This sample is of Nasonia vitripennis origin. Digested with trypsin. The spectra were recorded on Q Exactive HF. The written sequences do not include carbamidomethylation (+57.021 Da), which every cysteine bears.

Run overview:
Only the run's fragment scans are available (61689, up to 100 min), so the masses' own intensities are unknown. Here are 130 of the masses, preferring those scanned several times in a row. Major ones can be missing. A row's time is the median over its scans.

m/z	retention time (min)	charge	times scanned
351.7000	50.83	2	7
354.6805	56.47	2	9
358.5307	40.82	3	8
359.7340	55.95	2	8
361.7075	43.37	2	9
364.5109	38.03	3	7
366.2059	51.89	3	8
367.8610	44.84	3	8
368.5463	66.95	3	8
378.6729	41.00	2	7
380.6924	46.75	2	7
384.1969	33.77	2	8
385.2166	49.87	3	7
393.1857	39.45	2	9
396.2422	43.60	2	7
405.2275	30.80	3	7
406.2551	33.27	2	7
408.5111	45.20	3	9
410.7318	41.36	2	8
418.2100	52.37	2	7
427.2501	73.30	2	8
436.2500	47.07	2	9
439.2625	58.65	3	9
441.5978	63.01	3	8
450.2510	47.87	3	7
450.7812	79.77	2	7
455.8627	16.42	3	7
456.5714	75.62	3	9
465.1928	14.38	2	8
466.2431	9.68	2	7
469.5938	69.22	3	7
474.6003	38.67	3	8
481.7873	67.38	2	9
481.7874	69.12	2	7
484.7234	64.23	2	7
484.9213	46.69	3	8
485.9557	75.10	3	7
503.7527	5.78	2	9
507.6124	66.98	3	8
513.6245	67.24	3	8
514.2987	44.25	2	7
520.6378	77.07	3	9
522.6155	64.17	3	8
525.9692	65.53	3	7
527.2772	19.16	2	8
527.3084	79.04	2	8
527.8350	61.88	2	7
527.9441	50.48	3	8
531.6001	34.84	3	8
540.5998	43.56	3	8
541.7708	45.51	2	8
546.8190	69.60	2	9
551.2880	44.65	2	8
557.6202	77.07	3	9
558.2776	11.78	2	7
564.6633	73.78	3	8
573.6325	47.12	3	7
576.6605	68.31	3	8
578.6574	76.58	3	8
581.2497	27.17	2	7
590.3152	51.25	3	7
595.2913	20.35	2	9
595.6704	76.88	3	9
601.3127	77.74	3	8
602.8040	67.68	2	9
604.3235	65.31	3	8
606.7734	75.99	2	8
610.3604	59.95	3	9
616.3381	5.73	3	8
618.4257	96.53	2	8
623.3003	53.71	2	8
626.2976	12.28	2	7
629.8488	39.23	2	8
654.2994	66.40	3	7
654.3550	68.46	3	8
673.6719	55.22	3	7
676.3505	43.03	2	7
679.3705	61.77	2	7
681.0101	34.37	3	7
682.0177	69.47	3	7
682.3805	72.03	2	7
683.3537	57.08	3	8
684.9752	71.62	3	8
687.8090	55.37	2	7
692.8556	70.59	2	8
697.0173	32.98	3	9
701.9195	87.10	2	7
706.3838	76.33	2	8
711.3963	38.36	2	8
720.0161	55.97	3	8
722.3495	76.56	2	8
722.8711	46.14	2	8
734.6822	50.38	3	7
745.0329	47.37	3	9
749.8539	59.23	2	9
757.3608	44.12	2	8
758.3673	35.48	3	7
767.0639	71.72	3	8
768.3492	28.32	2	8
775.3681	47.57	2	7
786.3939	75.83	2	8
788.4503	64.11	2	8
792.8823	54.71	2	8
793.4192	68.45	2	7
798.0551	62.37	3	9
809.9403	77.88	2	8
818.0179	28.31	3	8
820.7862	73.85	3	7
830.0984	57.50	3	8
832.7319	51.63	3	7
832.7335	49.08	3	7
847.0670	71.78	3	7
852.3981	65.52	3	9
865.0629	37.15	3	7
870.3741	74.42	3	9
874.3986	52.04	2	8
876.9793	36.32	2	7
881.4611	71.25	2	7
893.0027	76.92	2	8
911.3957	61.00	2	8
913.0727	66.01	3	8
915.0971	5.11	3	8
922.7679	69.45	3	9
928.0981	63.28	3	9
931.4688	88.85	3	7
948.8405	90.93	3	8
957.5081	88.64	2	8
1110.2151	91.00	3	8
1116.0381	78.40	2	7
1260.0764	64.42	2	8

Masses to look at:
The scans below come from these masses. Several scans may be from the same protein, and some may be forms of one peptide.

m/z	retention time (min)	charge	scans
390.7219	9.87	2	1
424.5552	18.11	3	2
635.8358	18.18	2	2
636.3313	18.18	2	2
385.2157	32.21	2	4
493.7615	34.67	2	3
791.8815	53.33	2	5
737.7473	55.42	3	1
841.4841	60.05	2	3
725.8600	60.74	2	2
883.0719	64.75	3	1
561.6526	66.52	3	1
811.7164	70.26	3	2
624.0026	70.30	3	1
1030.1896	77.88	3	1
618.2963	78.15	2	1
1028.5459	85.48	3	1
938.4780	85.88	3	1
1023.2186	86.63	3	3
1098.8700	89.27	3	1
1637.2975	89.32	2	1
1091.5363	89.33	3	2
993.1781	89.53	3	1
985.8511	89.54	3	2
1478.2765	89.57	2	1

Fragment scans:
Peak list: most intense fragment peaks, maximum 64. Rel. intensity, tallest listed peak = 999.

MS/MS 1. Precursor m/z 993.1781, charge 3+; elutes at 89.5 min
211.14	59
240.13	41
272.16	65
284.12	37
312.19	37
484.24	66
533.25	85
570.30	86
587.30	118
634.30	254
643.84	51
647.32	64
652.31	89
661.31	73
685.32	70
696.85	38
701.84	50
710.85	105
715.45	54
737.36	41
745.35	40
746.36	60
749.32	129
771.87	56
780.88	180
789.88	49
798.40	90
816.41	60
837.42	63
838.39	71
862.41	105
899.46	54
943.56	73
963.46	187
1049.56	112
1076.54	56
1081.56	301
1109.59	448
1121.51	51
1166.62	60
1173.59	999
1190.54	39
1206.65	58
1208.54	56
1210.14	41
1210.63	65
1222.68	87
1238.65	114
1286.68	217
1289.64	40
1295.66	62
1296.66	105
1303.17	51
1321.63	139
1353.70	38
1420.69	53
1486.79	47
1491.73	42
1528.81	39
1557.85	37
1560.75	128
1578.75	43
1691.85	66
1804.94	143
What it could be:
  SLATEGSGLPADSLVASILPITLDTPM(+15.99)NR with a sodium ion in place of a proton (+21.982 Da) (unlocalised) 0.90
Source protein: Dihydropteridine reductase (100114241, A0A7M7G7Z3)
What each peak is:
211.14 internal LP
272.16 b3
312.19 internal PIT
484.24 b5-H2O
533.25 y4
570.30 y5-CH4SO
587.30 y10++
634.30 y5
643.84 y11++
685.32 b8-H2O
749.32 y6
798.40 b9-H2O
816.41 b9
862.41 y7
899.46 y8-CH4SO
963.46 y8
1049.56 y20-CH4SO++
1076.54 y9
1081.56 y20++
1109.59 y10-CH4SO
1121.51 b12
1166.62 y22++
1173.59 y10
1190.54 b13-H2O
1206.65 y24-CH4SO++
1208.54 b13
1210.14 y23++
1222.68 y11-CH4SO
1238.65 y24++
1286.68 y11
1303.17 y25++
1321.63 b14
1353.70 y26++
1420.69 b15
1486.79 y13
1491.73 b16
1557.85 y14
1560.75 b17-H2O
1578.75 b17
1691.85 b18
1804.94 b19

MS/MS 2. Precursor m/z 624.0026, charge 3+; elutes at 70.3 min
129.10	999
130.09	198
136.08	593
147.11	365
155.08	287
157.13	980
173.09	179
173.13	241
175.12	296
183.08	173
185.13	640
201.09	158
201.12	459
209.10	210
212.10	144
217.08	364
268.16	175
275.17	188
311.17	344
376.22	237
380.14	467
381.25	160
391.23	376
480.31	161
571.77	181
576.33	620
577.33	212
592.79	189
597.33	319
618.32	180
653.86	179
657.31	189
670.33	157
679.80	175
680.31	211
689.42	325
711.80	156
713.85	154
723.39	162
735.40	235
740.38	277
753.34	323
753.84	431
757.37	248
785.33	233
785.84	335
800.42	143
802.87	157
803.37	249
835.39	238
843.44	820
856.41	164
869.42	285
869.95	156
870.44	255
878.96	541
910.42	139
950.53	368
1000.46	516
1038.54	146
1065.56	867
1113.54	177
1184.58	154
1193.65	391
What it could be:
  IASEYLKDGGFLSLTGAK 0.99
Source protein: Dihydropteridine reductase (100114241, A0A7M7G7Z3)
What each peak is:
129.10 y1-H2O
130.09 y1-NH3
136.08 Y immonium
147.11 y1
157.13 a2
185.13 b2
201.12 y2-NH3
217.08 internal SE
275.17 y3
376.22 y4
380.14 internal SEY
576.33 y6
597.33 y12++
618.32 parent-NH3+++
689.42 y7
735.40 y14++
843.44 y16++
869.95 y17-H2O++
870.44 y17-NH3++
878.96 y17++
950.53 y10
1065.56 y11
1193.65 y12
Further peaks fit a co-eluting peptide: EAGVSLEALMESNHLNR [z=3] - y1 175.12, b2 201.09, y6 740.38, b8 757.37, y7 869.42, y8 1000.46, y10 1184.58

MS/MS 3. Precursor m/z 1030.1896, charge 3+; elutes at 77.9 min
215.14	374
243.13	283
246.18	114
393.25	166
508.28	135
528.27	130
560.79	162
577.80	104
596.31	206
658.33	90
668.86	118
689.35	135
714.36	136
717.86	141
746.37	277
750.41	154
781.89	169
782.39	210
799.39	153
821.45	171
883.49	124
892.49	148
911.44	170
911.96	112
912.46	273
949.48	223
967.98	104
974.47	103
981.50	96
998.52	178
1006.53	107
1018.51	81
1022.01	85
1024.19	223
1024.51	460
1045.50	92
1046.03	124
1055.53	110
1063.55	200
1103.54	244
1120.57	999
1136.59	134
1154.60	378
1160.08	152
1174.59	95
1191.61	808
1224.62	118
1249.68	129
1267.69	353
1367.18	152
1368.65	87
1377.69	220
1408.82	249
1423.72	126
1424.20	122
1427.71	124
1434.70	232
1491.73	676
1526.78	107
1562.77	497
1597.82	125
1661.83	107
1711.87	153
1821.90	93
What it could be:
  EILGDNKLDGVICVAGGWAGGNAANKDFVK 0.99
Source protein: Dihydropteridine reductase (100114241, A0A7M7G7Z3)
What each peak is:
215.14 a2
243.13 b2
246.18 y2
393.25 y3
508.28 y4
528.27 b5
560.79 y11++
577.80 b11++
596.31 y12++
689.35 y13++
714.36 b13++
717.86 y14++
746.37 y15++
750.41 y6
781.89 y16++
782.39 y16++ 13C
821.45 y7
883.49 b8
892.49 y8
911.44 y18++
949.48 b18++
967.98 y19++
981.50 b9-NH3
998.52 b9
1006.53 y9
1024.19 parent-H2O+++
1024.51 parent-NH3+++
1046.03 y21++
1055.53 b10
1063.55 y10
1103.54 y22++
1120.57 y11
1136.59 b11-H2O
1154.60 b11
1160.08 y23++
1174.59 y12-NH3
1191.61 y12
1249.68 b12-H2O
1267.69 b12
1367.18 y27++
1377.69 y13
1423.72 y28++
1427.71 b13
1434.70 y14
1491.73 y15
1526.78 b14
1562.77 y16
1597.82 b15
1661.83 y17
1711.87 b17

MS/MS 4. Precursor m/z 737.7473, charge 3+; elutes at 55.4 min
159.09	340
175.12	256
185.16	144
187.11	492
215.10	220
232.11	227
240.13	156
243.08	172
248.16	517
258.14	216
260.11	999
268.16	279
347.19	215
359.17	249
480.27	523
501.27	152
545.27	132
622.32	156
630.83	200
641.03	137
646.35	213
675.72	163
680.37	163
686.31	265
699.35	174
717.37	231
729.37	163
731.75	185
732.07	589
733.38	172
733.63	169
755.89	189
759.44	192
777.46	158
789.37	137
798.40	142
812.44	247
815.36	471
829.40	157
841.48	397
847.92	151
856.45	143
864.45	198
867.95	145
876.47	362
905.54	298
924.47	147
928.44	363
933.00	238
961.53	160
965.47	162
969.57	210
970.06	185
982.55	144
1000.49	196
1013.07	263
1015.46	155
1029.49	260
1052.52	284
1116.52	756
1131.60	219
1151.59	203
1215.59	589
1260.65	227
What it could be:
  WSQKQERPVNGSLLQLVTK 0.99
Source protein: Dihydropteridine reductase (100114241, A0A7M7G7Z3)
What each peak is:
159.09 W immonium
240.13 internal GSL-H2O
248.16 y2
258.14 internal GSL
675.72 y18+++
699.35 b12++
731.75 parent-H2O+++
732.07 parent-NH3+++
755.89 b13++
777.46 y14++
812.44 b14++
841.48 y15++
867.95 b15-NH3++
876.47 b15++
905.54 y16++
924.47 b16-NH3++
933.00 b16++
969.57 y17++
982.55 b17++
1013.07 y18++
Further peaks fit a co-eluting peptide: VCVSTIESGFM(+15.99)TK [z=2] - b2 260.11, b3 359.17, y6 686.31, y7 815.36, y8 928.44, y9 1029.49, y10 1116.52, y11 1215.59

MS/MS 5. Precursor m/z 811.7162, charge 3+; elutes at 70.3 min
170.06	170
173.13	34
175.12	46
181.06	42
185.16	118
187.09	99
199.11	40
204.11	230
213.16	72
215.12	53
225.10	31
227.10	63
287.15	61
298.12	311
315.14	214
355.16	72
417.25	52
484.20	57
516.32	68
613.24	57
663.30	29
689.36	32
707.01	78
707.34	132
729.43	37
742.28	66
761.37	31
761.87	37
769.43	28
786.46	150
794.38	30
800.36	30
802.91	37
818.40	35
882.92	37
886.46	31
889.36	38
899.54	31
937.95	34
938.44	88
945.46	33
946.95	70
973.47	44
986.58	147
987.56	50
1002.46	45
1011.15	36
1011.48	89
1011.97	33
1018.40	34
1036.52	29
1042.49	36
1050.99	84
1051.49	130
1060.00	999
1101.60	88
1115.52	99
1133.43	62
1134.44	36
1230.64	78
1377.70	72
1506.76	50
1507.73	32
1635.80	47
What it could be:
  WQPEQEEEFEDSLGNVVNRK 0.99
Source protein: Matrin-type domain-containing protein (100121747, A0A7M7G6S8)
What each peak is:
199.11 internal PE-CO
227.10 internal PE
287.15 a2
298.12 b2-NH3
315.14 b2
355.16 internal QPE
417.25 y3
484.20 internal PEQE
516.32 y4
689.36 y12++
707.01 y18+++
707.34 y18+++ 13C
729.43 y6
769.43 y7-NH3
786.46 y7
818.40 y14++
882.92 y15++
899.54 y8
937.95 y16-H2O++
938.44 y16-NH3++
946.95 y16++
986.58 y9
1002.46 y17-H2O++
1011.48 y17++
1050.99 y18-H2O++
1051.49 y18-NH3++
1060.00 y18++
1101.60 y10
1115.52 y19-NH3++
1230.64 y11
1377.70 y12
1506.76 y13
1635.80 y14

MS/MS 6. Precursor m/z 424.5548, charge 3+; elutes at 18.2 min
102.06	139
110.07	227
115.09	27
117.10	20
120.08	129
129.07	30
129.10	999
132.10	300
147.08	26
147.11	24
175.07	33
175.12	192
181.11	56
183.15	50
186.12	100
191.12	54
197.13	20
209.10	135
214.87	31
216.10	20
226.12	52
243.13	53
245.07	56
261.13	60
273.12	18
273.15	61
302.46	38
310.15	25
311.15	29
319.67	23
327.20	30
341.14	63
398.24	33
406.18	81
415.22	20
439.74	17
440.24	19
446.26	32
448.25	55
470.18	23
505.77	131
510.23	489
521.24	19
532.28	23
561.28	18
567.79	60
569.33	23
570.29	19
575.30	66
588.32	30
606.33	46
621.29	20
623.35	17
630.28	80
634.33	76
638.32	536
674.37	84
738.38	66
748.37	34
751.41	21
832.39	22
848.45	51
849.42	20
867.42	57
What it could be:
  HATNPLKGYDR 0.99
Source protein: Protein disulfide-isomerase (A0A7M7G183)
What each peak is:
110.07 H immonium
175.12 y1
181.11 a2
209.10 b2
261.13 b5++
273.12 y2-NH3
310.15 b3
311.15 y5-NH3++
319.67 y5++
406.18 b4-H2O
510.23 y4
521.24 b5
532.28 y9++
567.79 y10++
606.33 a6
621.29 y5-NH3
634.33 b6
638.32 y5
751.41 y6
848.45 y7

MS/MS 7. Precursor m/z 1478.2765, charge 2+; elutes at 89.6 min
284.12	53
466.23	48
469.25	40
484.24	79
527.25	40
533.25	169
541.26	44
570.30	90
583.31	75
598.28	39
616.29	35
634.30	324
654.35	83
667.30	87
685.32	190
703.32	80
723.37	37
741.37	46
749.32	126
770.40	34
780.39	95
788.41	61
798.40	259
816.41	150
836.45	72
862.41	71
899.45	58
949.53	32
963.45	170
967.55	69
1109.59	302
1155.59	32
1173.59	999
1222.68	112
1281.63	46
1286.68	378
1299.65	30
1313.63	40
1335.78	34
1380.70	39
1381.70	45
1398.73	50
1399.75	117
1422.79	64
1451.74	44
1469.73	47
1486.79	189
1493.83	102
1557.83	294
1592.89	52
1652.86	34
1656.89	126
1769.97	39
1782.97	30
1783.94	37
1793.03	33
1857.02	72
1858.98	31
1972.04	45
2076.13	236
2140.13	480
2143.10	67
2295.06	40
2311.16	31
Compared with scan 1, this peptide measures about 21.97 Da lighter. The peaks in common include that scan's y5, y6, y7, y8, y10, y11, y13 and y14. Moved by the same mass: that scan's b14 to 1299.65.
What it could be:
  SLATEGSGLPADSLVASILPITLDTPM(+15.99)NR 0.98
Source protein: Dihydropteridine reductase (100114241, A0A7M7G7Z3)
What each peak is:
284.12 internal PAD
469.25 y4-CH4SO
484.24 b5-H2O
533.25 y4
541.26 b6-H2O
570.30 y5-CH4SO
583.31 internal PADSLV
616.29 y5-H2O
634.30 y5
685.32 b8-H2O
703.32 b8
749.32 y6
770.40 y14-H2O++
788.41 a9
798.40 b9-H2O
816.41 b9
862.41 y7
899.45 y8-CH4SO
963.45 y8
1109.59 y10-CH4SO
1155.59 y10-H2O
1173.59 y10
1222.68 y11-CH4SO
1281.63 b14-H2O
1286.68 y11
1299.65 b14
1380.70 b15-H2O
1381.70 b15-H2O 13C
1399.75 y12
1422.79 y13-CH4SO
1451.74 b16-H2O
1486.79 y13
1493.83 y14-CH4SO
1557.83 y14
1592.89 y15-CH4SO
1656.89 y15
1769.97 y16
1857.02 y17
1972.04 y18
2076.13 b22-H2O
2140.13 y20

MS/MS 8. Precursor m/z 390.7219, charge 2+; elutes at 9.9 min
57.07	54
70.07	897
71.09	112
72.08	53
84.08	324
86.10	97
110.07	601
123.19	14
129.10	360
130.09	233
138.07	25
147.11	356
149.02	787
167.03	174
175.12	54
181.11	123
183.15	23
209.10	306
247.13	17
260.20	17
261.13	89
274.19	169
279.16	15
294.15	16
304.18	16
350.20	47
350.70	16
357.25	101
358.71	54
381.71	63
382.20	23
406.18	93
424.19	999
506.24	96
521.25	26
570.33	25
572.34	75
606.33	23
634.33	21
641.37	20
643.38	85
Against scan 6, this peptide measures about 491.21 Da lighter. The peaks in common include that scan's b2, b5, b5++ and b6. Shifted by that mass: that scan's y5 to 147.11 (y1 here), y6 to 260.20 (y2 here).
What it could be:
  HATNPLK 0.99
Source protein: Protein disulfide-isomerase (A0A7M7G183)
What each peak is:
70.07 P immonium
84.08 K-NH3 immonium
86.10 L/I immonium
110.07 H immonium
129.10 y1-H2O
130.09 y1-NH3
147.11 y1
181.11 a2
209.10 b2
260.20 y2
261.13 b5++
357.25 y3
381.71 parent-H2O++
382.20 parent-NH3++
406.18 b4-H2O
424.19 b4
521.25 b5
572.34 y5
634.33 b6
643.38 y6

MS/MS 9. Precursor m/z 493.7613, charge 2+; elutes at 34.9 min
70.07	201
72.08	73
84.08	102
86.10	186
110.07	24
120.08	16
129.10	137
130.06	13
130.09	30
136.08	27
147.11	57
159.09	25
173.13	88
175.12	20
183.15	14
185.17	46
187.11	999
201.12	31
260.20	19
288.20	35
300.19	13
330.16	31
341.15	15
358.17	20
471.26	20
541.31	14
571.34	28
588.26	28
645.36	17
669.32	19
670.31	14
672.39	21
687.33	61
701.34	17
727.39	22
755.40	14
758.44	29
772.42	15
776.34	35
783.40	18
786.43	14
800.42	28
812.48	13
What it could be:
  DNKTEVIPA 0.99
Source protein: Dihydropteridine reductase (100114241, A0A7M7G7Z3)
What each peak is:
70.07 P immonium
72.08 V immonium
84.08 K-NH3 immonium
86.10 L/I immonium
187.11 y2
300.19 y3
330.16 internal TEV
341.15 b3-NH3
358.17 b3
588.26 b5
669.32 b6-H2O
670.31 b6-NH3
687.33 b6
772.42 a7
800.42 b7

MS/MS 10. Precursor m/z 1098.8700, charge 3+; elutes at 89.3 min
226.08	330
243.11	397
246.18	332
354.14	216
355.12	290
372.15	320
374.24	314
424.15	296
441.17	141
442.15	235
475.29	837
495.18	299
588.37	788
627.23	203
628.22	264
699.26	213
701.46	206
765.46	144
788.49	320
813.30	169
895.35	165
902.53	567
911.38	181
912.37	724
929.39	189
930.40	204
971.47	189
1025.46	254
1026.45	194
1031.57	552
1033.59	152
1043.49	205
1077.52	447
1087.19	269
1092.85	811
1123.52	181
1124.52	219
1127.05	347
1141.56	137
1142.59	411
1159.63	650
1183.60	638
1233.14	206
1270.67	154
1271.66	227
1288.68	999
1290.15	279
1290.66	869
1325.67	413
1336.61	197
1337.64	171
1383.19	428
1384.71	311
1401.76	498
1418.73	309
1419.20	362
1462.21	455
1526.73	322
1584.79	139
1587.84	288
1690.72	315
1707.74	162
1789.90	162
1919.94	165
What it could be:
  QNESADANVLVNVESDWLEQENSILTQVK and a sodium ion in place of a proton (+21.982 Da), position not fixed by the fragments 0.90
Source protein: Dihydropteridine reductase (100114241, A0A7M7G7Z3)
What each peak is:
226.08 b2-NH3
243.11 b2
246.18 y2
354.14 b3-H2O
355.12 b3-NH3
372.15 b3
374.24 y3
441.17 b4-H2O
442.15 b4-NH3
475.29 y4
588.37 y5
628.22 b6-NH3
699.26 b7-NH3
701.46 y6
788.49 y7
813.30 b8-NH3
902.53 y8
911.38 b9-H2O
912.37 b9-NH3
929.39 b9
930.40 b9 13C
1025.46 b10-NH3
1031.57 y9
1077.52 y18++
1092.85 parent-H2O+++
1124.52 b11-NH3
1127.05 y19++
1141.56 b11
1159.63 y10
1183.60 y20++
1233.14 y21++
1270.67 y11-H2O
1271.66 y11-NH3
1288.68 y11
1290.15 y22++
1325.67 y23++
1337.64 b13-NH3
1383.19 y24++
1401.76 y12
1462.21 y26++
1526.73 y27++
1587.84 y13
1690.72 b16-NH3
1707.74 b16
1789.90 y15

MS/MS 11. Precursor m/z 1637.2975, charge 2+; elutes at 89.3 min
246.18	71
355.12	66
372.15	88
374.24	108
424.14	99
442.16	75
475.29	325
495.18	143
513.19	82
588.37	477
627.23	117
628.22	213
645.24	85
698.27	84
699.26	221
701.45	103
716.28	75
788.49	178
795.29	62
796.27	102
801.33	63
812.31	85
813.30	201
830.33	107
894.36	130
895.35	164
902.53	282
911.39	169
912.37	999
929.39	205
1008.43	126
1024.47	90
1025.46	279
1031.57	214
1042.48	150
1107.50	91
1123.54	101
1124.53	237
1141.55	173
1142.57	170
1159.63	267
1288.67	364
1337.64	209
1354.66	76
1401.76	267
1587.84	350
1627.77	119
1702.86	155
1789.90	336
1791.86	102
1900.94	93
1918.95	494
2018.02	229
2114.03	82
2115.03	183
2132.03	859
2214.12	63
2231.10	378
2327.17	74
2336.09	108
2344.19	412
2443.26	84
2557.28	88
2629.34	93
What it could be:
  QNESADANVLVNVESDWLEQENSILTQVK selected as M+1 0.99
Source protein: Dihydropteridine reductase (100114241, A0A7M7G7Z3)
What each peak is:
246.18 y2
355.12 b3-NH3
372.15 b3
374.24 y3
442.16 b4-NH3
475.29 y4
513.19 b5-NH3
588.37 y5
627.23 b6-H2O
628.22 b6-NH3
645.24 b6
698.27 b7-H2O
699.26 b7-NH3
701.45 y6
716.28 b7
788.49 y7
812.31 b8-H2O
813.30 b8-NH3
830.33 b8
902.53 y8
911.39 b9-H2O
912.37 b9-NH3
929.39 b9
1024.47 b10-H2O
1025.46 b10-NH3
1031.57 y9
1042.48 b10
1123.54 b11-H2O
1124.53 b11-NH3
1141.55 b11
1159.63 y10
1288.67 y11
1337.64 b13-NH3
1354.66 b13
1401.76 y12
1587.84 y13
1702.86 y14
1789.90 y15
1900.94 y16-H2O
1918.95 y16
2018.02 y17
2114.03 y18-H2O
2115.03 y18-NH3
2132.03 y18
2231.10 y19
2327.17 y20-NH3
2344.19 y20
2443.26 y21
2557.28 y22

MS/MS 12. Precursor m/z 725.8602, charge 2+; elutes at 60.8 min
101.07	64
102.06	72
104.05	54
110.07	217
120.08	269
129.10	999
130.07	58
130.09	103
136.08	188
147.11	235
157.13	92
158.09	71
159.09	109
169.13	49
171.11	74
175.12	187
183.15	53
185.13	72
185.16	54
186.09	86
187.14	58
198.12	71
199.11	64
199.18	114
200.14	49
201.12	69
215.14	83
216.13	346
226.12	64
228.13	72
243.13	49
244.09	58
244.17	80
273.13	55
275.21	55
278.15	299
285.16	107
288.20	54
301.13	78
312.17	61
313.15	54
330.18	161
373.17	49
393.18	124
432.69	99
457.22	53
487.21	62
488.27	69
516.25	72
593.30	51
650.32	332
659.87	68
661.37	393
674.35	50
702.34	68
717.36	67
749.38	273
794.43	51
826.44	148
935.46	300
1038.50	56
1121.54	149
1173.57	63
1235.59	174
What it could be:
  SKNWWVGSIDMK 0.99
Source protein: Dihydropteridine reductase (100114241, A0A7M7G7Z3)
What each peak is:
104.05 M immonium
129.10 y1-H2O
130.09 y1-NH3
147.11 y1
159.09 W immonium
198.12 b2-H2O
199.11 b2-NH3
201.12 internal SI
216.13 b2
273.13 internal NW-CO
278.15 y2
301.13 internal NW
312.17 b3-H2O
313.15 b3-NH3
330.18 b3
373.17 internal GSID
393.18 y3
487.21 internal NWW
516.25 b4
593.30 y5
650.32 y6
702.34 b5
749.38 y7
935.46 y8
1121.54 y9
1173.57 b10
1235.59 y10

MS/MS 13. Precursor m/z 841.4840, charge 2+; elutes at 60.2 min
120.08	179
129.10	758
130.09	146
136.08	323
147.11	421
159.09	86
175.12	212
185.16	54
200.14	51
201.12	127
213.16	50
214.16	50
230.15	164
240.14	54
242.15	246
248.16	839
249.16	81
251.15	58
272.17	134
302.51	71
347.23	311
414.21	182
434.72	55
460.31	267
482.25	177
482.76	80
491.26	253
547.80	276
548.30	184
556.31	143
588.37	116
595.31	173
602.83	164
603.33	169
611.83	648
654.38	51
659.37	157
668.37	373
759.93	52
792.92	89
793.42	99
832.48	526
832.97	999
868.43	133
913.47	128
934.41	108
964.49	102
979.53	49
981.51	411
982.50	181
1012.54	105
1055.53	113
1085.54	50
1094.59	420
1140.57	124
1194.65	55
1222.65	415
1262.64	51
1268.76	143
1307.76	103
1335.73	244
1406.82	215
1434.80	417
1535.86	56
Against scan 4, this peptide measures about 529.27 Da lighter. Recurring here: that scan's y2. Moved by the same mass, divided by the ion's charge: scan 4's b12++ to 434.72 (b8++ here), b13++ to 491.26 (b9++ here), b14++ to 547.80 (b10++ here), b15++ to 611.83 (b11++ here), b16++ to 668.37 (b12++ here).
What it could be:
  QERPVNGSLLQLVTK 0.99
Source protein: Dihydropteridine reductase (100114241, A0A7M7G7Z3)
What each peak is:
129.10 y1-H2O
130.09 y1-NH3
147.11 y1
185.16 internal LV-CO
201.12 internal SL
213.16 internal LV
214.16 internal LQ-CO
230.15 y2-H2O
242.15 internal LQ
248.16 y2
347.23 y3
414.21 b3
434.72 b8++
460.31 y4
482.25 b9-H2O++
491.26 b9++
547.80 b10++
588.37 y5
602.83 b11-H2O++
603.33 b11-H2O++ 13C
611.83 b11++
659.37 b12-H2O++
668.37 b12++
832.48 parent-H2O++
832.97 parent-NH3++
868.43 b8
964.49 b9-NH3
981.51 b9
1094.59 b10
1222.65 b11
1268.76 y12
1335.73 b12
1434.80 b13
1535.86 b14

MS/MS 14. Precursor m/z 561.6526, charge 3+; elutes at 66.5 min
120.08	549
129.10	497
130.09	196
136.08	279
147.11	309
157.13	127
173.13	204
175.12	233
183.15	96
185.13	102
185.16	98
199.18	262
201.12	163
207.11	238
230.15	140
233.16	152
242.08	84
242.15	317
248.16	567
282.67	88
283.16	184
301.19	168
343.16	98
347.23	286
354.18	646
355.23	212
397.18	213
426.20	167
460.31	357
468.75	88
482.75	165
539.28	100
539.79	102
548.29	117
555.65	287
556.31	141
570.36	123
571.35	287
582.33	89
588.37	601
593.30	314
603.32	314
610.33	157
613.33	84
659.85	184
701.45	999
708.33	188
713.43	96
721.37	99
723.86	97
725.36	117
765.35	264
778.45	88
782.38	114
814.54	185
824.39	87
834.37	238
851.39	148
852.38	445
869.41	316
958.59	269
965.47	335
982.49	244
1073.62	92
Relative to scan 13, this peptide measures about 0.98 Da heavier. Shared peaks include scan 13's y1, y2, y3, y4 and y5. Moved by the same mass, divided by the ion's charge: scan 13's b8 to 869.41, b9 to 982.49, b10++ to 548.29.
What it could be:
  QERPVN(+0.98)GSLLQLVTK 0.99
Source protein: Dihydropteridine reductase (100114241, A0A7M7G7Z3)
What each peak is:
129.10 y1-H2O
130.09 y1-NH3
147.11 y1
173.13 internal SL-CO
201.12 internal SL
230.15 y2-H2O
242.15 internal LQ
248.16 y2
347.23 y3
354.18 b6-H2O++
355.23 internal LLQ
397.18 b3-NH3
426.20 b8-H2O++
460.31 y4
482.75 b9-H2O++
539.28 b10-H2O++
539.79 b10-NH3++
548.29 b10++
555.65 parent-H2O+++
570.36 y5-H2O
571.35 y5-NH3
582.33 a5
588.37 y5
593.30 b5-NH3
603.32 b11-H2O++
610.33 b5
659.85 b12-H2O++
701.45 y6
708.33 b6-NH3
713.43 y13++
725.36 b6
765.35 b7-NH3
782.38 b7
814.54 y7
851.39 b8-H2O
852.38 b8-NH3
869.41 b8
958.59 y9
965.47 b9-NH3
982.49 b9
1073.62 y10

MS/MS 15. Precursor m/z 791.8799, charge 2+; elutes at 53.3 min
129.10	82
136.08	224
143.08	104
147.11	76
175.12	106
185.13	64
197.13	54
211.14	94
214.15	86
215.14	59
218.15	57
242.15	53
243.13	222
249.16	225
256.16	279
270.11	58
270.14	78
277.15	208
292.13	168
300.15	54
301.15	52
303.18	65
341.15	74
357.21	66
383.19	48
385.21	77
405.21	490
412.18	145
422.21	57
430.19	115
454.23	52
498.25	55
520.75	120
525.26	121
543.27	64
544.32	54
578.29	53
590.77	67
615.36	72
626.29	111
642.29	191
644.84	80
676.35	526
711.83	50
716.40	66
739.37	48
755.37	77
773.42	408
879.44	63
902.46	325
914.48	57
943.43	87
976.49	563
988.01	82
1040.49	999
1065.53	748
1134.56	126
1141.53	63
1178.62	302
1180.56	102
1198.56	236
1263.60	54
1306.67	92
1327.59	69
What it could be:
  AALEGTPGMIGYGM(+15.99)AK 0.90
Source protein: Dihydropteridine reductase (100114241, A0A7M7G7Z3)
What each peak is:
129.10 y1-H2O
136.08 Y immonium
143.08 b2
147.11 y1
218.15 y2
256.16 b3
300.15 internal LEG
422.21 y4
520.75 y10++
525.26 b6-H2O
543.27 b6
578.29 y6-CH4SO
590.77 y12-H2O++
642.29 y6
711.83 y14-H2O++
755.37 y7
879.44 y9-CH4SO
943.43 y9
976.49 y10-CH4SO
1040.49 y10
1134.56 y12-CH4SO
1141.53 y11
1198.56 y12
1263.60 y13-CH4SO
1327.59 y13
Further peaks fit a co-eluting peptide: IYQIYEGTAQIQR [z=2] - y1 175.12, b2 277.15, y2 303.18, b3 405.21, y4 544.32, y5 615.36, y6 716.40, y7 773.42, y8 902.46, y9 1065.53, y10 1178.62, y11 1306.67

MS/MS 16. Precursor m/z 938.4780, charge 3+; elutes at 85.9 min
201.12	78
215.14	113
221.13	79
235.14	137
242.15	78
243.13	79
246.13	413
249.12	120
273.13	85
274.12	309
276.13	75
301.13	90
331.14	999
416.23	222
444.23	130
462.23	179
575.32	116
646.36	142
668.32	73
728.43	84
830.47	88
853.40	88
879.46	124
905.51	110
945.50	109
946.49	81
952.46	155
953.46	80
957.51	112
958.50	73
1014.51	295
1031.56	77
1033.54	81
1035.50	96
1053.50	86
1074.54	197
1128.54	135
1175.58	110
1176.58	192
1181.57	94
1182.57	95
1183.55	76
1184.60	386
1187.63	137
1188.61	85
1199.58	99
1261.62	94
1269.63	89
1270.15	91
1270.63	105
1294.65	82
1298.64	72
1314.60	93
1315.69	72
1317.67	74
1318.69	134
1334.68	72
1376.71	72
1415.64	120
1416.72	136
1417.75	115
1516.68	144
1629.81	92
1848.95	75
What it could be:
  CLGIPNTAHFANVTQIEDALALWEK selected as M+2 0.98
Source protein: Matrin-type domain-containing protein (100121747, A0A7M7G6S8)
What each peak is:
201.12 internal VT
215.14 internal IE-CO
242.15 internal QI
243.13 internal IE
246.13 a2
274.12 b2
331.14 b3
416.23 a4
444.23 b4
462.23 y3
575.32 y4
646.36 y5
668.32 internal PNTAHF
830.47 y7
945.50 y8
1074.54 y9
1175.58 b22++
1182.57 b11
1184.60 y21++
1187.63 y10
1298.64 y11-NH3
1315.69 y11
1317.67 y24-NH3++
1416.72 y12

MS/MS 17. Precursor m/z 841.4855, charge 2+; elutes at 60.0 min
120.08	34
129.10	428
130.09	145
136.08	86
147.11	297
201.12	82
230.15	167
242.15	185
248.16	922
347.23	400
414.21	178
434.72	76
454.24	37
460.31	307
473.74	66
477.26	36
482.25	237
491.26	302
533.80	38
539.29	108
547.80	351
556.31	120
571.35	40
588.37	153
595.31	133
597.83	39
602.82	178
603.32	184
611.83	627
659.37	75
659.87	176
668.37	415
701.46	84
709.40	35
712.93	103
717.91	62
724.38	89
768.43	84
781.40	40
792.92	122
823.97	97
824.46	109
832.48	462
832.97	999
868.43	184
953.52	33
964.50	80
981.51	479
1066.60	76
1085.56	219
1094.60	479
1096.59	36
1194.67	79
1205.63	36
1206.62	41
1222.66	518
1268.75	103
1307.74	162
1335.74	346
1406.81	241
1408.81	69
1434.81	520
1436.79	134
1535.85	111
The same precursor as scan 13 and at about the same time. Shared peaks include that scan's b13, b14, y1, y2, y3, y4, y5 and y12.
What it could be:
  QERPVNGSLLQLVTK 0.99
Source protein: Dihydropteridine reductase (100114241, A0A7M7G7Z3)
What each peak is:
129.10 y1-H2O
130.09 y1-NH3
147.11 y1
201.12 internal SL
230.15 y2-H2O
242.15 internal LQ
248.16 y2
347.23 y3
414.21 b3
434.72 b8++
460.31 y4
482.25 b9-H2O++
491.26 b9++
539.29 b10-NH3++
547.80 b10++
571.35 y5-NH3
588.37 y5
602.82 b11-H2O++
603.32 b11-NH3++
611.83 b11++
659.37 b12-H2O++
659.87 b12-NH3++
668.37 b12++
701.46 y6
709.40 b13-NH3++
712.93 y13++
717.91 b13++
724.38 b6
768.43 b14++
781.40 b7
832.48 parent-H2O++
832.97 parent-NH3++
868.43 b8
953.52 a9
981.51 b9
1066.60 a10
1094.60 b10
1205.63 b11-NH3
1222.66 b11
1268.75 y12
1307.74 a12
1335.74 b12
1406.81 a13
1434.81 b13
1535.85 b14

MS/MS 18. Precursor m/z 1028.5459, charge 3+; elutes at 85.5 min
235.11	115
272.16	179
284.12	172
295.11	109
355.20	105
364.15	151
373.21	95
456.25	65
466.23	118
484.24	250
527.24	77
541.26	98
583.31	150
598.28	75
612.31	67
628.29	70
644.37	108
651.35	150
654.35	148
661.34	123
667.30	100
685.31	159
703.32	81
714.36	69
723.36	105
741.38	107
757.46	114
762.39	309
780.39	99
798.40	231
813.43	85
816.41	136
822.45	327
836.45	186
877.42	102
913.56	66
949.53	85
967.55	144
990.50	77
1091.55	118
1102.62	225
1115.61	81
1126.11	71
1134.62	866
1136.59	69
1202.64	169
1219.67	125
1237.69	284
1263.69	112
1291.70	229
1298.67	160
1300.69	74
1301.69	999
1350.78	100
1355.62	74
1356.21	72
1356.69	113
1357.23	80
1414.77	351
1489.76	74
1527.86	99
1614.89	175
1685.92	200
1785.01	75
Relative to scan 7, the neutral mass is about 128.08 Da heavier. Shared peaks include that scan's b8 and b9. Shifted by that mass: that scan's y5 to 762.39 (y6 here), y6 to 877.42 (y7 here), y7 to 990.50 (y8 here), y8 to 1091.55 (y9 here), y10 to 1301.69 (y11 here).
What it could be:
  SLATEGSGLPADSLVASILPITLDTPM(+15.99)NRK 0.99
Source protein: Dihydropteridine reductase (100114241, A0A7M7G7Z3)
What each peak is:
272.16 b3
284.12 internal PAD
355.20 b4-H2O
373.21 b4
484.24 b5-H2O
541.26 b6-H2O
583.31 internal PADSLV
628.29 b7-H2O
651.35 y11++
661.34 y5
685.31 b8-H2O
703.32 b8
762.39 y6
798.40 b9-H2O
816.41 b9
877.42 y7
990.50 y8
1091.55 y9
1102.62 y21-CH4SO++
1126.11 y21-NH3++
1134.62 y21++
1219.67 y23++
1237.69 y11-CH4SO
1291.70 y25++
1301.69 y11
1356.21 y26++
1414.77 y12
1527.86 y13
1614.89 y14
1685.92 y15
1785.01 y16

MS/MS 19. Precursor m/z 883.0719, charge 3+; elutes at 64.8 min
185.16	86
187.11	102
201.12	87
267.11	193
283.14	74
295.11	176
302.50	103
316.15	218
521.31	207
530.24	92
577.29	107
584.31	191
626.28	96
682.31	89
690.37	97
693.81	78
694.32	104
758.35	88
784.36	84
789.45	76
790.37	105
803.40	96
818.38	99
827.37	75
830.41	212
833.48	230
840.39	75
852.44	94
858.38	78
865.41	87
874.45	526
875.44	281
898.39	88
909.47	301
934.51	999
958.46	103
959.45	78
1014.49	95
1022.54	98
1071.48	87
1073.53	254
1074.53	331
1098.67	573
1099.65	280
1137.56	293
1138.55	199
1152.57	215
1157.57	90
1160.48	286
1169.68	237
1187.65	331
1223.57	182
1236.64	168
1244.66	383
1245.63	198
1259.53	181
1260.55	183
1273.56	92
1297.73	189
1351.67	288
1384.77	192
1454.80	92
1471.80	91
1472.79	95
What it could be:
  MRENPTEETANLVDFTDEEGYGK selected as M+2 0.75
Source protein: Matrin-type domain-containing protein (100121747, A0A7M7G6S8), if the peptide is right
What each peak is:
187.11 y2-NH3
682.31 y6
693.81 b12++
840.39 b7-H2O
858.38 b7
865.41 b15-H2O++
898.39 y8
1160.48 y10
1259.53 y11
1273.56 b11

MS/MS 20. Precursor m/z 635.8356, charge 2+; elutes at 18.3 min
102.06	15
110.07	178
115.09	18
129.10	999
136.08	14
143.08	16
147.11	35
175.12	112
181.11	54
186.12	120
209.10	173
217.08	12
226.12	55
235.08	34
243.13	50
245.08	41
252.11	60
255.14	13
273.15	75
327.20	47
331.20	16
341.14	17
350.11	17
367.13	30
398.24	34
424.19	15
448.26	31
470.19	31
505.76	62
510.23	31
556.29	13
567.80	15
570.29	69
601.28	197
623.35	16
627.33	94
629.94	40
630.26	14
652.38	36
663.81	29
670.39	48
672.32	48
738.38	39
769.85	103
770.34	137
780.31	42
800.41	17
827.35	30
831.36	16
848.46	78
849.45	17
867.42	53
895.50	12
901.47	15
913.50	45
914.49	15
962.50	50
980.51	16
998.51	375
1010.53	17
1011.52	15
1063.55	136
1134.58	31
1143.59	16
What it could be:
  SGKPTKAPQDEL 0.99
Source protein: Protein disulfide-isomerase (A0A7M7G183)
What each peak is:
102.06 E immonium
243.13 y2-H2O
255.14 b3-H2O
273.15 b3
327.20 internal KPT
341.14 internal PQD
398.24 internal PTKA
448.26 b9++
470.19 internal PQDE
505.76 b10++
570.29 b11++
601.28 y5
623.35 internal PTKAPQ
627.33 parent-NH3++
652.38 b7-H2O
670.39 b7
672.32 y6
800.41 y7
895.50 b9
901.47 y8
980.51 y9-H2O
998.51 y9
1010.53 b10
Further peaks fit a co-eluting peptide: HATNPLKGYDR [z=2] - y1 175.12, b2 209.10, b4 424.19, y4 510.23, y7 848.46, y8 962.50, y9 1063.55

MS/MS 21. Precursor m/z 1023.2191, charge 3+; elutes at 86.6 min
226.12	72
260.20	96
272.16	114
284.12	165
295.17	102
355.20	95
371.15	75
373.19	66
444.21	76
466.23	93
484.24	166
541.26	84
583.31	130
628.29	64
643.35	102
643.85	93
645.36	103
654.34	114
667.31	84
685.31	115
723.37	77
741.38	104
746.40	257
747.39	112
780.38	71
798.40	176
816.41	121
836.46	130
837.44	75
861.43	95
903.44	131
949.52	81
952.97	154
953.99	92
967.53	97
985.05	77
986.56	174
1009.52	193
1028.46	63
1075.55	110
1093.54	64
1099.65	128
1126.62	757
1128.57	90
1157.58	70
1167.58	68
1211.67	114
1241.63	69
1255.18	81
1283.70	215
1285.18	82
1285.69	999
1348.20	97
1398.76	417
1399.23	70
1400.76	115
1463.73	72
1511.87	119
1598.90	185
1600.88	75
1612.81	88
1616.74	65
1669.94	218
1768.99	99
Compared with scan 18, this peptide measures about 15.98 Da lighter. Shared peaks include that scan's b3 and b9. Moved by the same mass: scan 18's y5 to 645.36, y6 to 746.40, y7 to 861.43, y9 to 1075.55, y11 to 1285.69.
What it could be:
  SLATEGSGLPADSLVASILPITLDTPMNRK 0.99
Source protein: Dihydropteridine reductase (100114241, A0A7M7G7Z3)
What each peak is:
272.16 b3
284.12 internal PAD
355.20 b4-H2O
484.24 b5-H2O
541.26 b6-H2O
583.31 internal PADSLV
628.29 b7-H2O
643.35 y11++
645.36 y5
685.31 b8-H2O
746.40 y6
798.40 b9-H2O
816.41 b9
861.43 y7
985.05 y18++
1075.55 y9
1126.62 y21++
1211.67 y23++
1255.18 y24++
1283.70 y25++
1285.69 y11
1348.20 y26++
1398.76 y12
1511.87 y13
1598.90 y14
1669.94 y15
1768.99 y16

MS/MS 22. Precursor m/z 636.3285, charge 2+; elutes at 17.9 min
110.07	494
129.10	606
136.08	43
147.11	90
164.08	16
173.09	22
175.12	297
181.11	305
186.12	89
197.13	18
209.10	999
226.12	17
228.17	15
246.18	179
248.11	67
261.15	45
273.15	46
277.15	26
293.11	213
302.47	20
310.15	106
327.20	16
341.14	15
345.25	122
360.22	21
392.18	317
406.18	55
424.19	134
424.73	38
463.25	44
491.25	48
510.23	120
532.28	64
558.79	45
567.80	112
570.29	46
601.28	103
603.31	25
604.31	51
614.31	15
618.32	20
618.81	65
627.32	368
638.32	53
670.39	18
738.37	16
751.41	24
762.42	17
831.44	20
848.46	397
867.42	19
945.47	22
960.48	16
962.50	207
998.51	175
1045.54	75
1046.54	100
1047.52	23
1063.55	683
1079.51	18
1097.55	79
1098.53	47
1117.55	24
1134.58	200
Same neutral mass as scan 6, in a different charge state and at about the same time. The peaks in common include that scan's b3, y1, y4, y5, y6, y7, y9++ and y10++.
What it could be:
  HATNPLKGYDR 0.99
Source protein: Protein disulfide-isomerase (A0A7M7G183)
What each peak is:
110.07 H immonium
136.08 Y immonium
173.09 internal AT
175.12 y1
181.11 a2
186.12 internal KG
209.10 b2
310.15 b3
406.18 b4-H2O
424.19 b4
424.73 y7++
510.23 y4
532.28 y9++
558.79 y10-H2O++
567.80 y10++
627.32 parent-H2O++
638.32 y5
751.41 y6
762.42 b7
848.46 y7
945.47 y8-NH3
962.50 y8
1045.54 y9-H2O
1063.55 y9
1117.55 y10-NH3
1134.58 y10
Further peaks fit a co-eluting peptide: SGKPTKAPQDEL [z=2] - b3 273.15, y5 601.28, b7 670.39, y9 998.51

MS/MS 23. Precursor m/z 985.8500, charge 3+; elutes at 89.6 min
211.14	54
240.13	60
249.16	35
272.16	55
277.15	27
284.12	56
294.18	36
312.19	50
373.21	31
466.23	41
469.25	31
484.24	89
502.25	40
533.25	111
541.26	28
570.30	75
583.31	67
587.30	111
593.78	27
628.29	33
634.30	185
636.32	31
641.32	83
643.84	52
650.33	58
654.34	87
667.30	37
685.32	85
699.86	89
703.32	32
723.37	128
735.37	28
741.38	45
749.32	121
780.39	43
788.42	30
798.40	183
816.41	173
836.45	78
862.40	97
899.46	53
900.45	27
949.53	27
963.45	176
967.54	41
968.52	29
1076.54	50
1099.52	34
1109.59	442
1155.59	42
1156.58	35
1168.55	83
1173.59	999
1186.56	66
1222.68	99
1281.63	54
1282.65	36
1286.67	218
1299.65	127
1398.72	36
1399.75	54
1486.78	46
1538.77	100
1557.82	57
The same neutral mass as scan 7, at another charge and at about the same time. Shared peaks include scan 7's y6, y7, y8, y10, y11, y12, y13 and y14.
What it could be:
  SLATEGSGLPADSLVASILPITLDTPM(+15.99)NR 0.99
Source protein: Dihydropteridine reductase (100114241, A0A7M7G7Z3)
What each peak is:
211.14 internal LP
272.16 b3
284.12 internal PAD
294.18 internal PIT-H2O
312.19 internal PIT
373.21 b4
469.25 y4-CH4SO
484.24 b5-H2O
502.25 b5
533.25 y4
541.26 b6-H2O
570.30 y5-CH4SO
583.31 internal PADSLV
587.30 y10++
628.29 b7-H2O
634.30 y5
643.84 y11++
685.32 b8-H2O
703.32 b8
749.32 y6
788.42 a9
798.40 b9-H2O
816.41 b9
862.40 y7
899.46 y8-CH4SO
963.45 y8
1076.54 y9
1099.52 b12
1109.59 y10-CH4SO
1155.59 y10-H2O
1156.58 y10-NH3
1168.55 b13-H2O
1173.59 y10
1186.56 b13
1222.68 y11-CH4SO
1281.63 b14-H2O
1286.67 y11
1299.65 b14
1398.72 b15
1399.75 y12
1486.78 y13
1538.77 b17-H2O
1557.82 y14

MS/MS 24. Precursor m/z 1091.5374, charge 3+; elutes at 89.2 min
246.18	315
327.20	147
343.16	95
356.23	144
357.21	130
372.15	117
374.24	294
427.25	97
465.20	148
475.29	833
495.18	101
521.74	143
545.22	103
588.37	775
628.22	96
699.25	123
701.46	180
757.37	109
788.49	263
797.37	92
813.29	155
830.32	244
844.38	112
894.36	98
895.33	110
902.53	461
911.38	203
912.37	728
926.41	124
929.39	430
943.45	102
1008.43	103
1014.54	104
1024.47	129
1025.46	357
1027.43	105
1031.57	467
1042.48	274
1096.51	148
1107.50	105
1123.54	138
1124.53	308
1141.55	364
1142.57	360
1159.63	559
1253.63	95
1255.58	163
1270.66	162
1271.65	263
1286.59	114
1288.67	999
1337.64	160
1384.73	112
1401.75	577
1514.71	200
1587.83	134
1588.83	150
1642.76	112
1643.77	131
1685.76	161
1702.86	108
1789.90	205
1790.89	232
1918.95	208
Against scan 10, this peptide measures about 22.00 Da lighter. Shared peaks include that scan's y7, y8, y9, y10, y11, y12, y13 and y15. Shifted by that mass: scan 10's b16 to 1685.76.
What it could be:
  QNESADANVLVNVESDWLEQENSILTQVK 0.99
Source protein: Dihydropteridine reductase (100114241, A0A7M7G7Z3)
What each peak is:
246.18 y2
327.20 internal NVL
343.16 internal NVE
356.23 y3-H2O
357.21 y3-NH3
372.15 b3
374.24 y3
475.29 y4
588.37 y5
628.22 b6-NH3
699.25 b7-NH3
701.46 y6
788.49 y7
813.29 b8-NH3
830.32 b8
902.53 y8
911.38 b9-H2O
912.37 b9-NH3
929.39 b9
1014.54 y9-NH3
1024.47 b10-H2O
1025.46 b10-NH3
1031.57 y9
1042.48 b10
1123.54 b11-H2O
1124.53 b11-NH3
1141.55 b11
1159.63 y10
1255.58 b12
1270.66 y11-H2O
1271.65 y11-NH3
1288.67 y11
1337.64 b13-NH3
1384.73 y12-NH3
1401.75 y12
1587.83 y13
1588.83 y13 13C
1685.76 b16
1702.86 y14
1789.90 y15

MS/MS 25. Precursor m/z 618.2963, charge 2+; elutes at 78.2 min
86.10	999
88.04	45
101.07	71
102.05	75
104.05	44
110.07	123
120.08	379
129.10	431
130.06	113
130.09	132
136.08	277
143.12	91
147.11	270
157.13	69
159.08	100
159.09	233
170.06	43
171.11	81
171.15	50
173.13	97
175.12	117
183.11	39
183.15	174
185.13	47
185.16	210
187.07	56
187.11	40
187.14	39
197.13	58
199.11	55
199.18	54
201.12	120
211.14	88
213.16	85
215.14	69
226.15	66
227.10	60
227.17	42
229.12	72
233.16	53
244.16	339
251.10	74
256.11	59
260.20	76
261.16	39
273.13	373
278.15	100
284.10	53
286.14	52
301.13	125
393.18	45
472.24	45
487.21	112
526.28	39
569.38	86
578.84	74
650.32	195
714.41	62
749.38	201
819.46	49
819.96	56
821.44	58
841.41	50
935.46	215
Compared with scan 12, the neutral mass is about 215.13 Da lighter. Shared peaks include that scan's y1, y2, y3, y6, y7 and y8. Shifted by that mass: scan 12's b4 to 301.13 (b2 here), b5 to 487.21 (b3 here).
What it could be:
  NWWVGSIDMK 0.99
Source protein: Dihydropteridine reductase (100114241, A0A7M7G7Z3)
What each peak is:
86.10 L/I immonium
88.04 D immonium
104.05 M immonium
129.10 y1-H2O
130.09 y1-NH3
147.11 y1
159.09 W immonium
273.13 a2
278.15 y2
284.10 b2-NH3
301.13 b2
393.18 y3
487.21 b3
650.32 y6
749.38 y7
935.46 y8

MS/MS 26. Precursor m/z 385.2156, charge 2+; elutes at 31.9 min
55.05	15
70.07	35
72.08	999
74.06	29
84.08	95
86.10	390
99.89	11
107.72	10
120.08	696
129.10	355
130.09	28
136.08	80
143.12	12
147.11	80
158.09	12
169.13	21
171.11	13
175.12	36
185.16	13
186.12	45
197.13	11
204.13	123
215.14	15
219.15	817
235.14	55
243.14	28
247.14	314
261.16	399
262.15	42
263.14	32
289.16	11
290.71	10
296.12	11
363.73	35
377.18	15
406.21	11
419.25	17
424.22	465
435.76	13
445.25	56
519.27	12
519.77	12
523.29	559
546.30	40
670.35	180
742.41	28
What it could be:
  VFVYGGK 0.99
Source protein: Dihydropteridine reductase (100114241, A0A7M7G7Z3)
What each peak is:
72.08 V immonium
84.08 K-NH3 immonium
120.08 F immonium
129.10 y1-H2O
130.09 y1-NH3
136.08 Y immonium
147.11 y1
186.12 y2-H2O
204.13 y2
219.15 a2
235.14 internal VY-CO
243.14 y3-H2O
247.14 b2
261.16 y3
263.14 internal VY
377.18 internal VYGG
406.21 y4-H2O
424.22 y4
523.29 y5
670.35 y6

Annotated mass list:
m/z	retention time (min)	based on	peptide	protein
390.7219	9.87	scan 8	HATNPLK	Protein disulfide-isomerase (A0A7M7G183)
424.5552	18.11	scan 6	HATNPLKGYDR	Protein disulfide-isomerase (A0A7M7G183)
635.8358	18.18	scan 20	SGKPTKAPQDEL	Protein disulfide-isomerase (A0A7M7G183)
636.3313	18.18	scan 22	HATNPLKGYDR	Protein disulfide-isomerase (A0A7M7G183)
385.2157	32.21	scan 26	VFVYGGK	Dihydropteridine reductase (A0A7M7G7Z3)
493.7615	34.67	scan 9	DNKTEVIPA	Dihydropteridine reductase (A0A7M7G7Z3)
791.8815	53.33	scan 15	AALEGTPGMIGYGM(+15.99)AK	Dihydropteridine reductase (A0A7M7G7Z3)
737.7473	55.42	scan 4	WSQKQERPVNGSLLQLVTK	Dihydropteridine reductase (A0A7M7G7Z3)
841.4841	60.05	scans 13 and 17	QERPVNGSLLQLVTK	Dihydropteridine reductase (A0A7M7G7Z3)
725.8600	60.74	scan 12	SKNWWVGSIDMK	Dihydropteridine reductase (A0A7M7G7Z3)
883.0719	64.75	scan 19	MRENPTEETANLVDFTDEEGYGK selected as M+2 (uncertain)	Matrin-type domain-containing protein (A0A7M7G6S8), if the peptide is right
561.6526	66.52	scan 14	QERPVN(+0.98)GSLLQLVTK	Dihydropteridine reductase (A0A7M7G7Z3)
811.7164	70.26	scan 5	WQPEQEEEFEDSLGNVVNRK	Matrin-type domain-containing protein (A0A7M7G6S8)
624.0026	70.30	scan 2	IASEYLKDGGFLSLTGAK	Dihydropteridine reductase (A0A7M7G7Z3)
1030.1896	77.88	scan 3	EILGDNKLDGVICVAGGWAGGNAANKDFVK	Dihydropteridine reductase (A0A7M7G7Z3)
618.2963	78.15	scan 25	NWWVGSIDMK	Dihydropteridine reductase (A0A7M7G7Z3)
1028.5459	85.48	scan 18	SLATEGSGLPADSLVASILPITLDTPM(+15.99)NRK	Dihydropteridine reductase (A0A7M7G7Z3)
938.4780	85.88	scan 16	CLGIPNTAHFANVTQIEDALALWEK selected as M+2	Matrin-type domain-containing protein (A0A7M7G6S8)
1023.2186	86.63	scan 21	SLATEGSGLPADSLVASILPITLDTPMNRK	Dihydropteridine reductase (A0A7M7G7Z3)
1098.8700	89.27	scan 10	QNESADANVLVNVESDWLEQENSILTQVK with a sodium ion in place of a proton (+21.982 Da) (unlocalised)	Dihydropteridine reductase (A0A7M7G7Z3)
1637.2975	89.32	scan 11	QNESADANVLVNVESDWLEQENSILTQVK selected as M+1	Dihydropteridine reductase (A0A7M7G7Z3)
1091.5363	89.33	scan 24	QNESADANVLVNVESDWLEQENSILTQVK	Dihydropteridine reductase (A0A7M7G7Z3)
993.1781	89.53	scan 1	SLATEGSGLPADSLVASILPITLDTPM(+15.99)NR with a sodium ion in place of a proton (+21.982 Da); the site is not settled	Dihydropteridine reductase (A0A7M7G7Z3)
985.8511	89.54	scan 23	SLATEGSGLPADSLVASILPITLDTPM(+15.99)NR	Dihydropteridine reductase (A0A7M7G7Z3)
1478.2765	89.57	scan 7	SLATEGSGLPADSLVASILPITLDTPM(+15.99)NR	Dihydropteridine reductase (A0A7M7G7Z3)

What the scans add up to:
- Scans 1, 2, 3, 4, 7, 9, 10, 11, 12, 13, 14, 15, 17, 18, 21, 23, 24, 25 and 26: 12 peptides of Dihydropteridine reductase (100114241, A0A7M7G7Z3). These scans cover residues 8-14, 27-97, 116-149, 158-187 and 210-237 of its 237 residues.
- Scans 5 and 16: 2 peptides of Matrin-type domain-containing protein (100121747, A0A7M7G6S8). These scans cover residues 436-460 and 470-489 of its 500 residues. Scan 19 may belong here too.
- Scans 6, 8, 20 and 22: 3 peptides of Protein disulfide-isomerase (A0A7M7G183). These scans cover residues 476-498 of its 498 residues.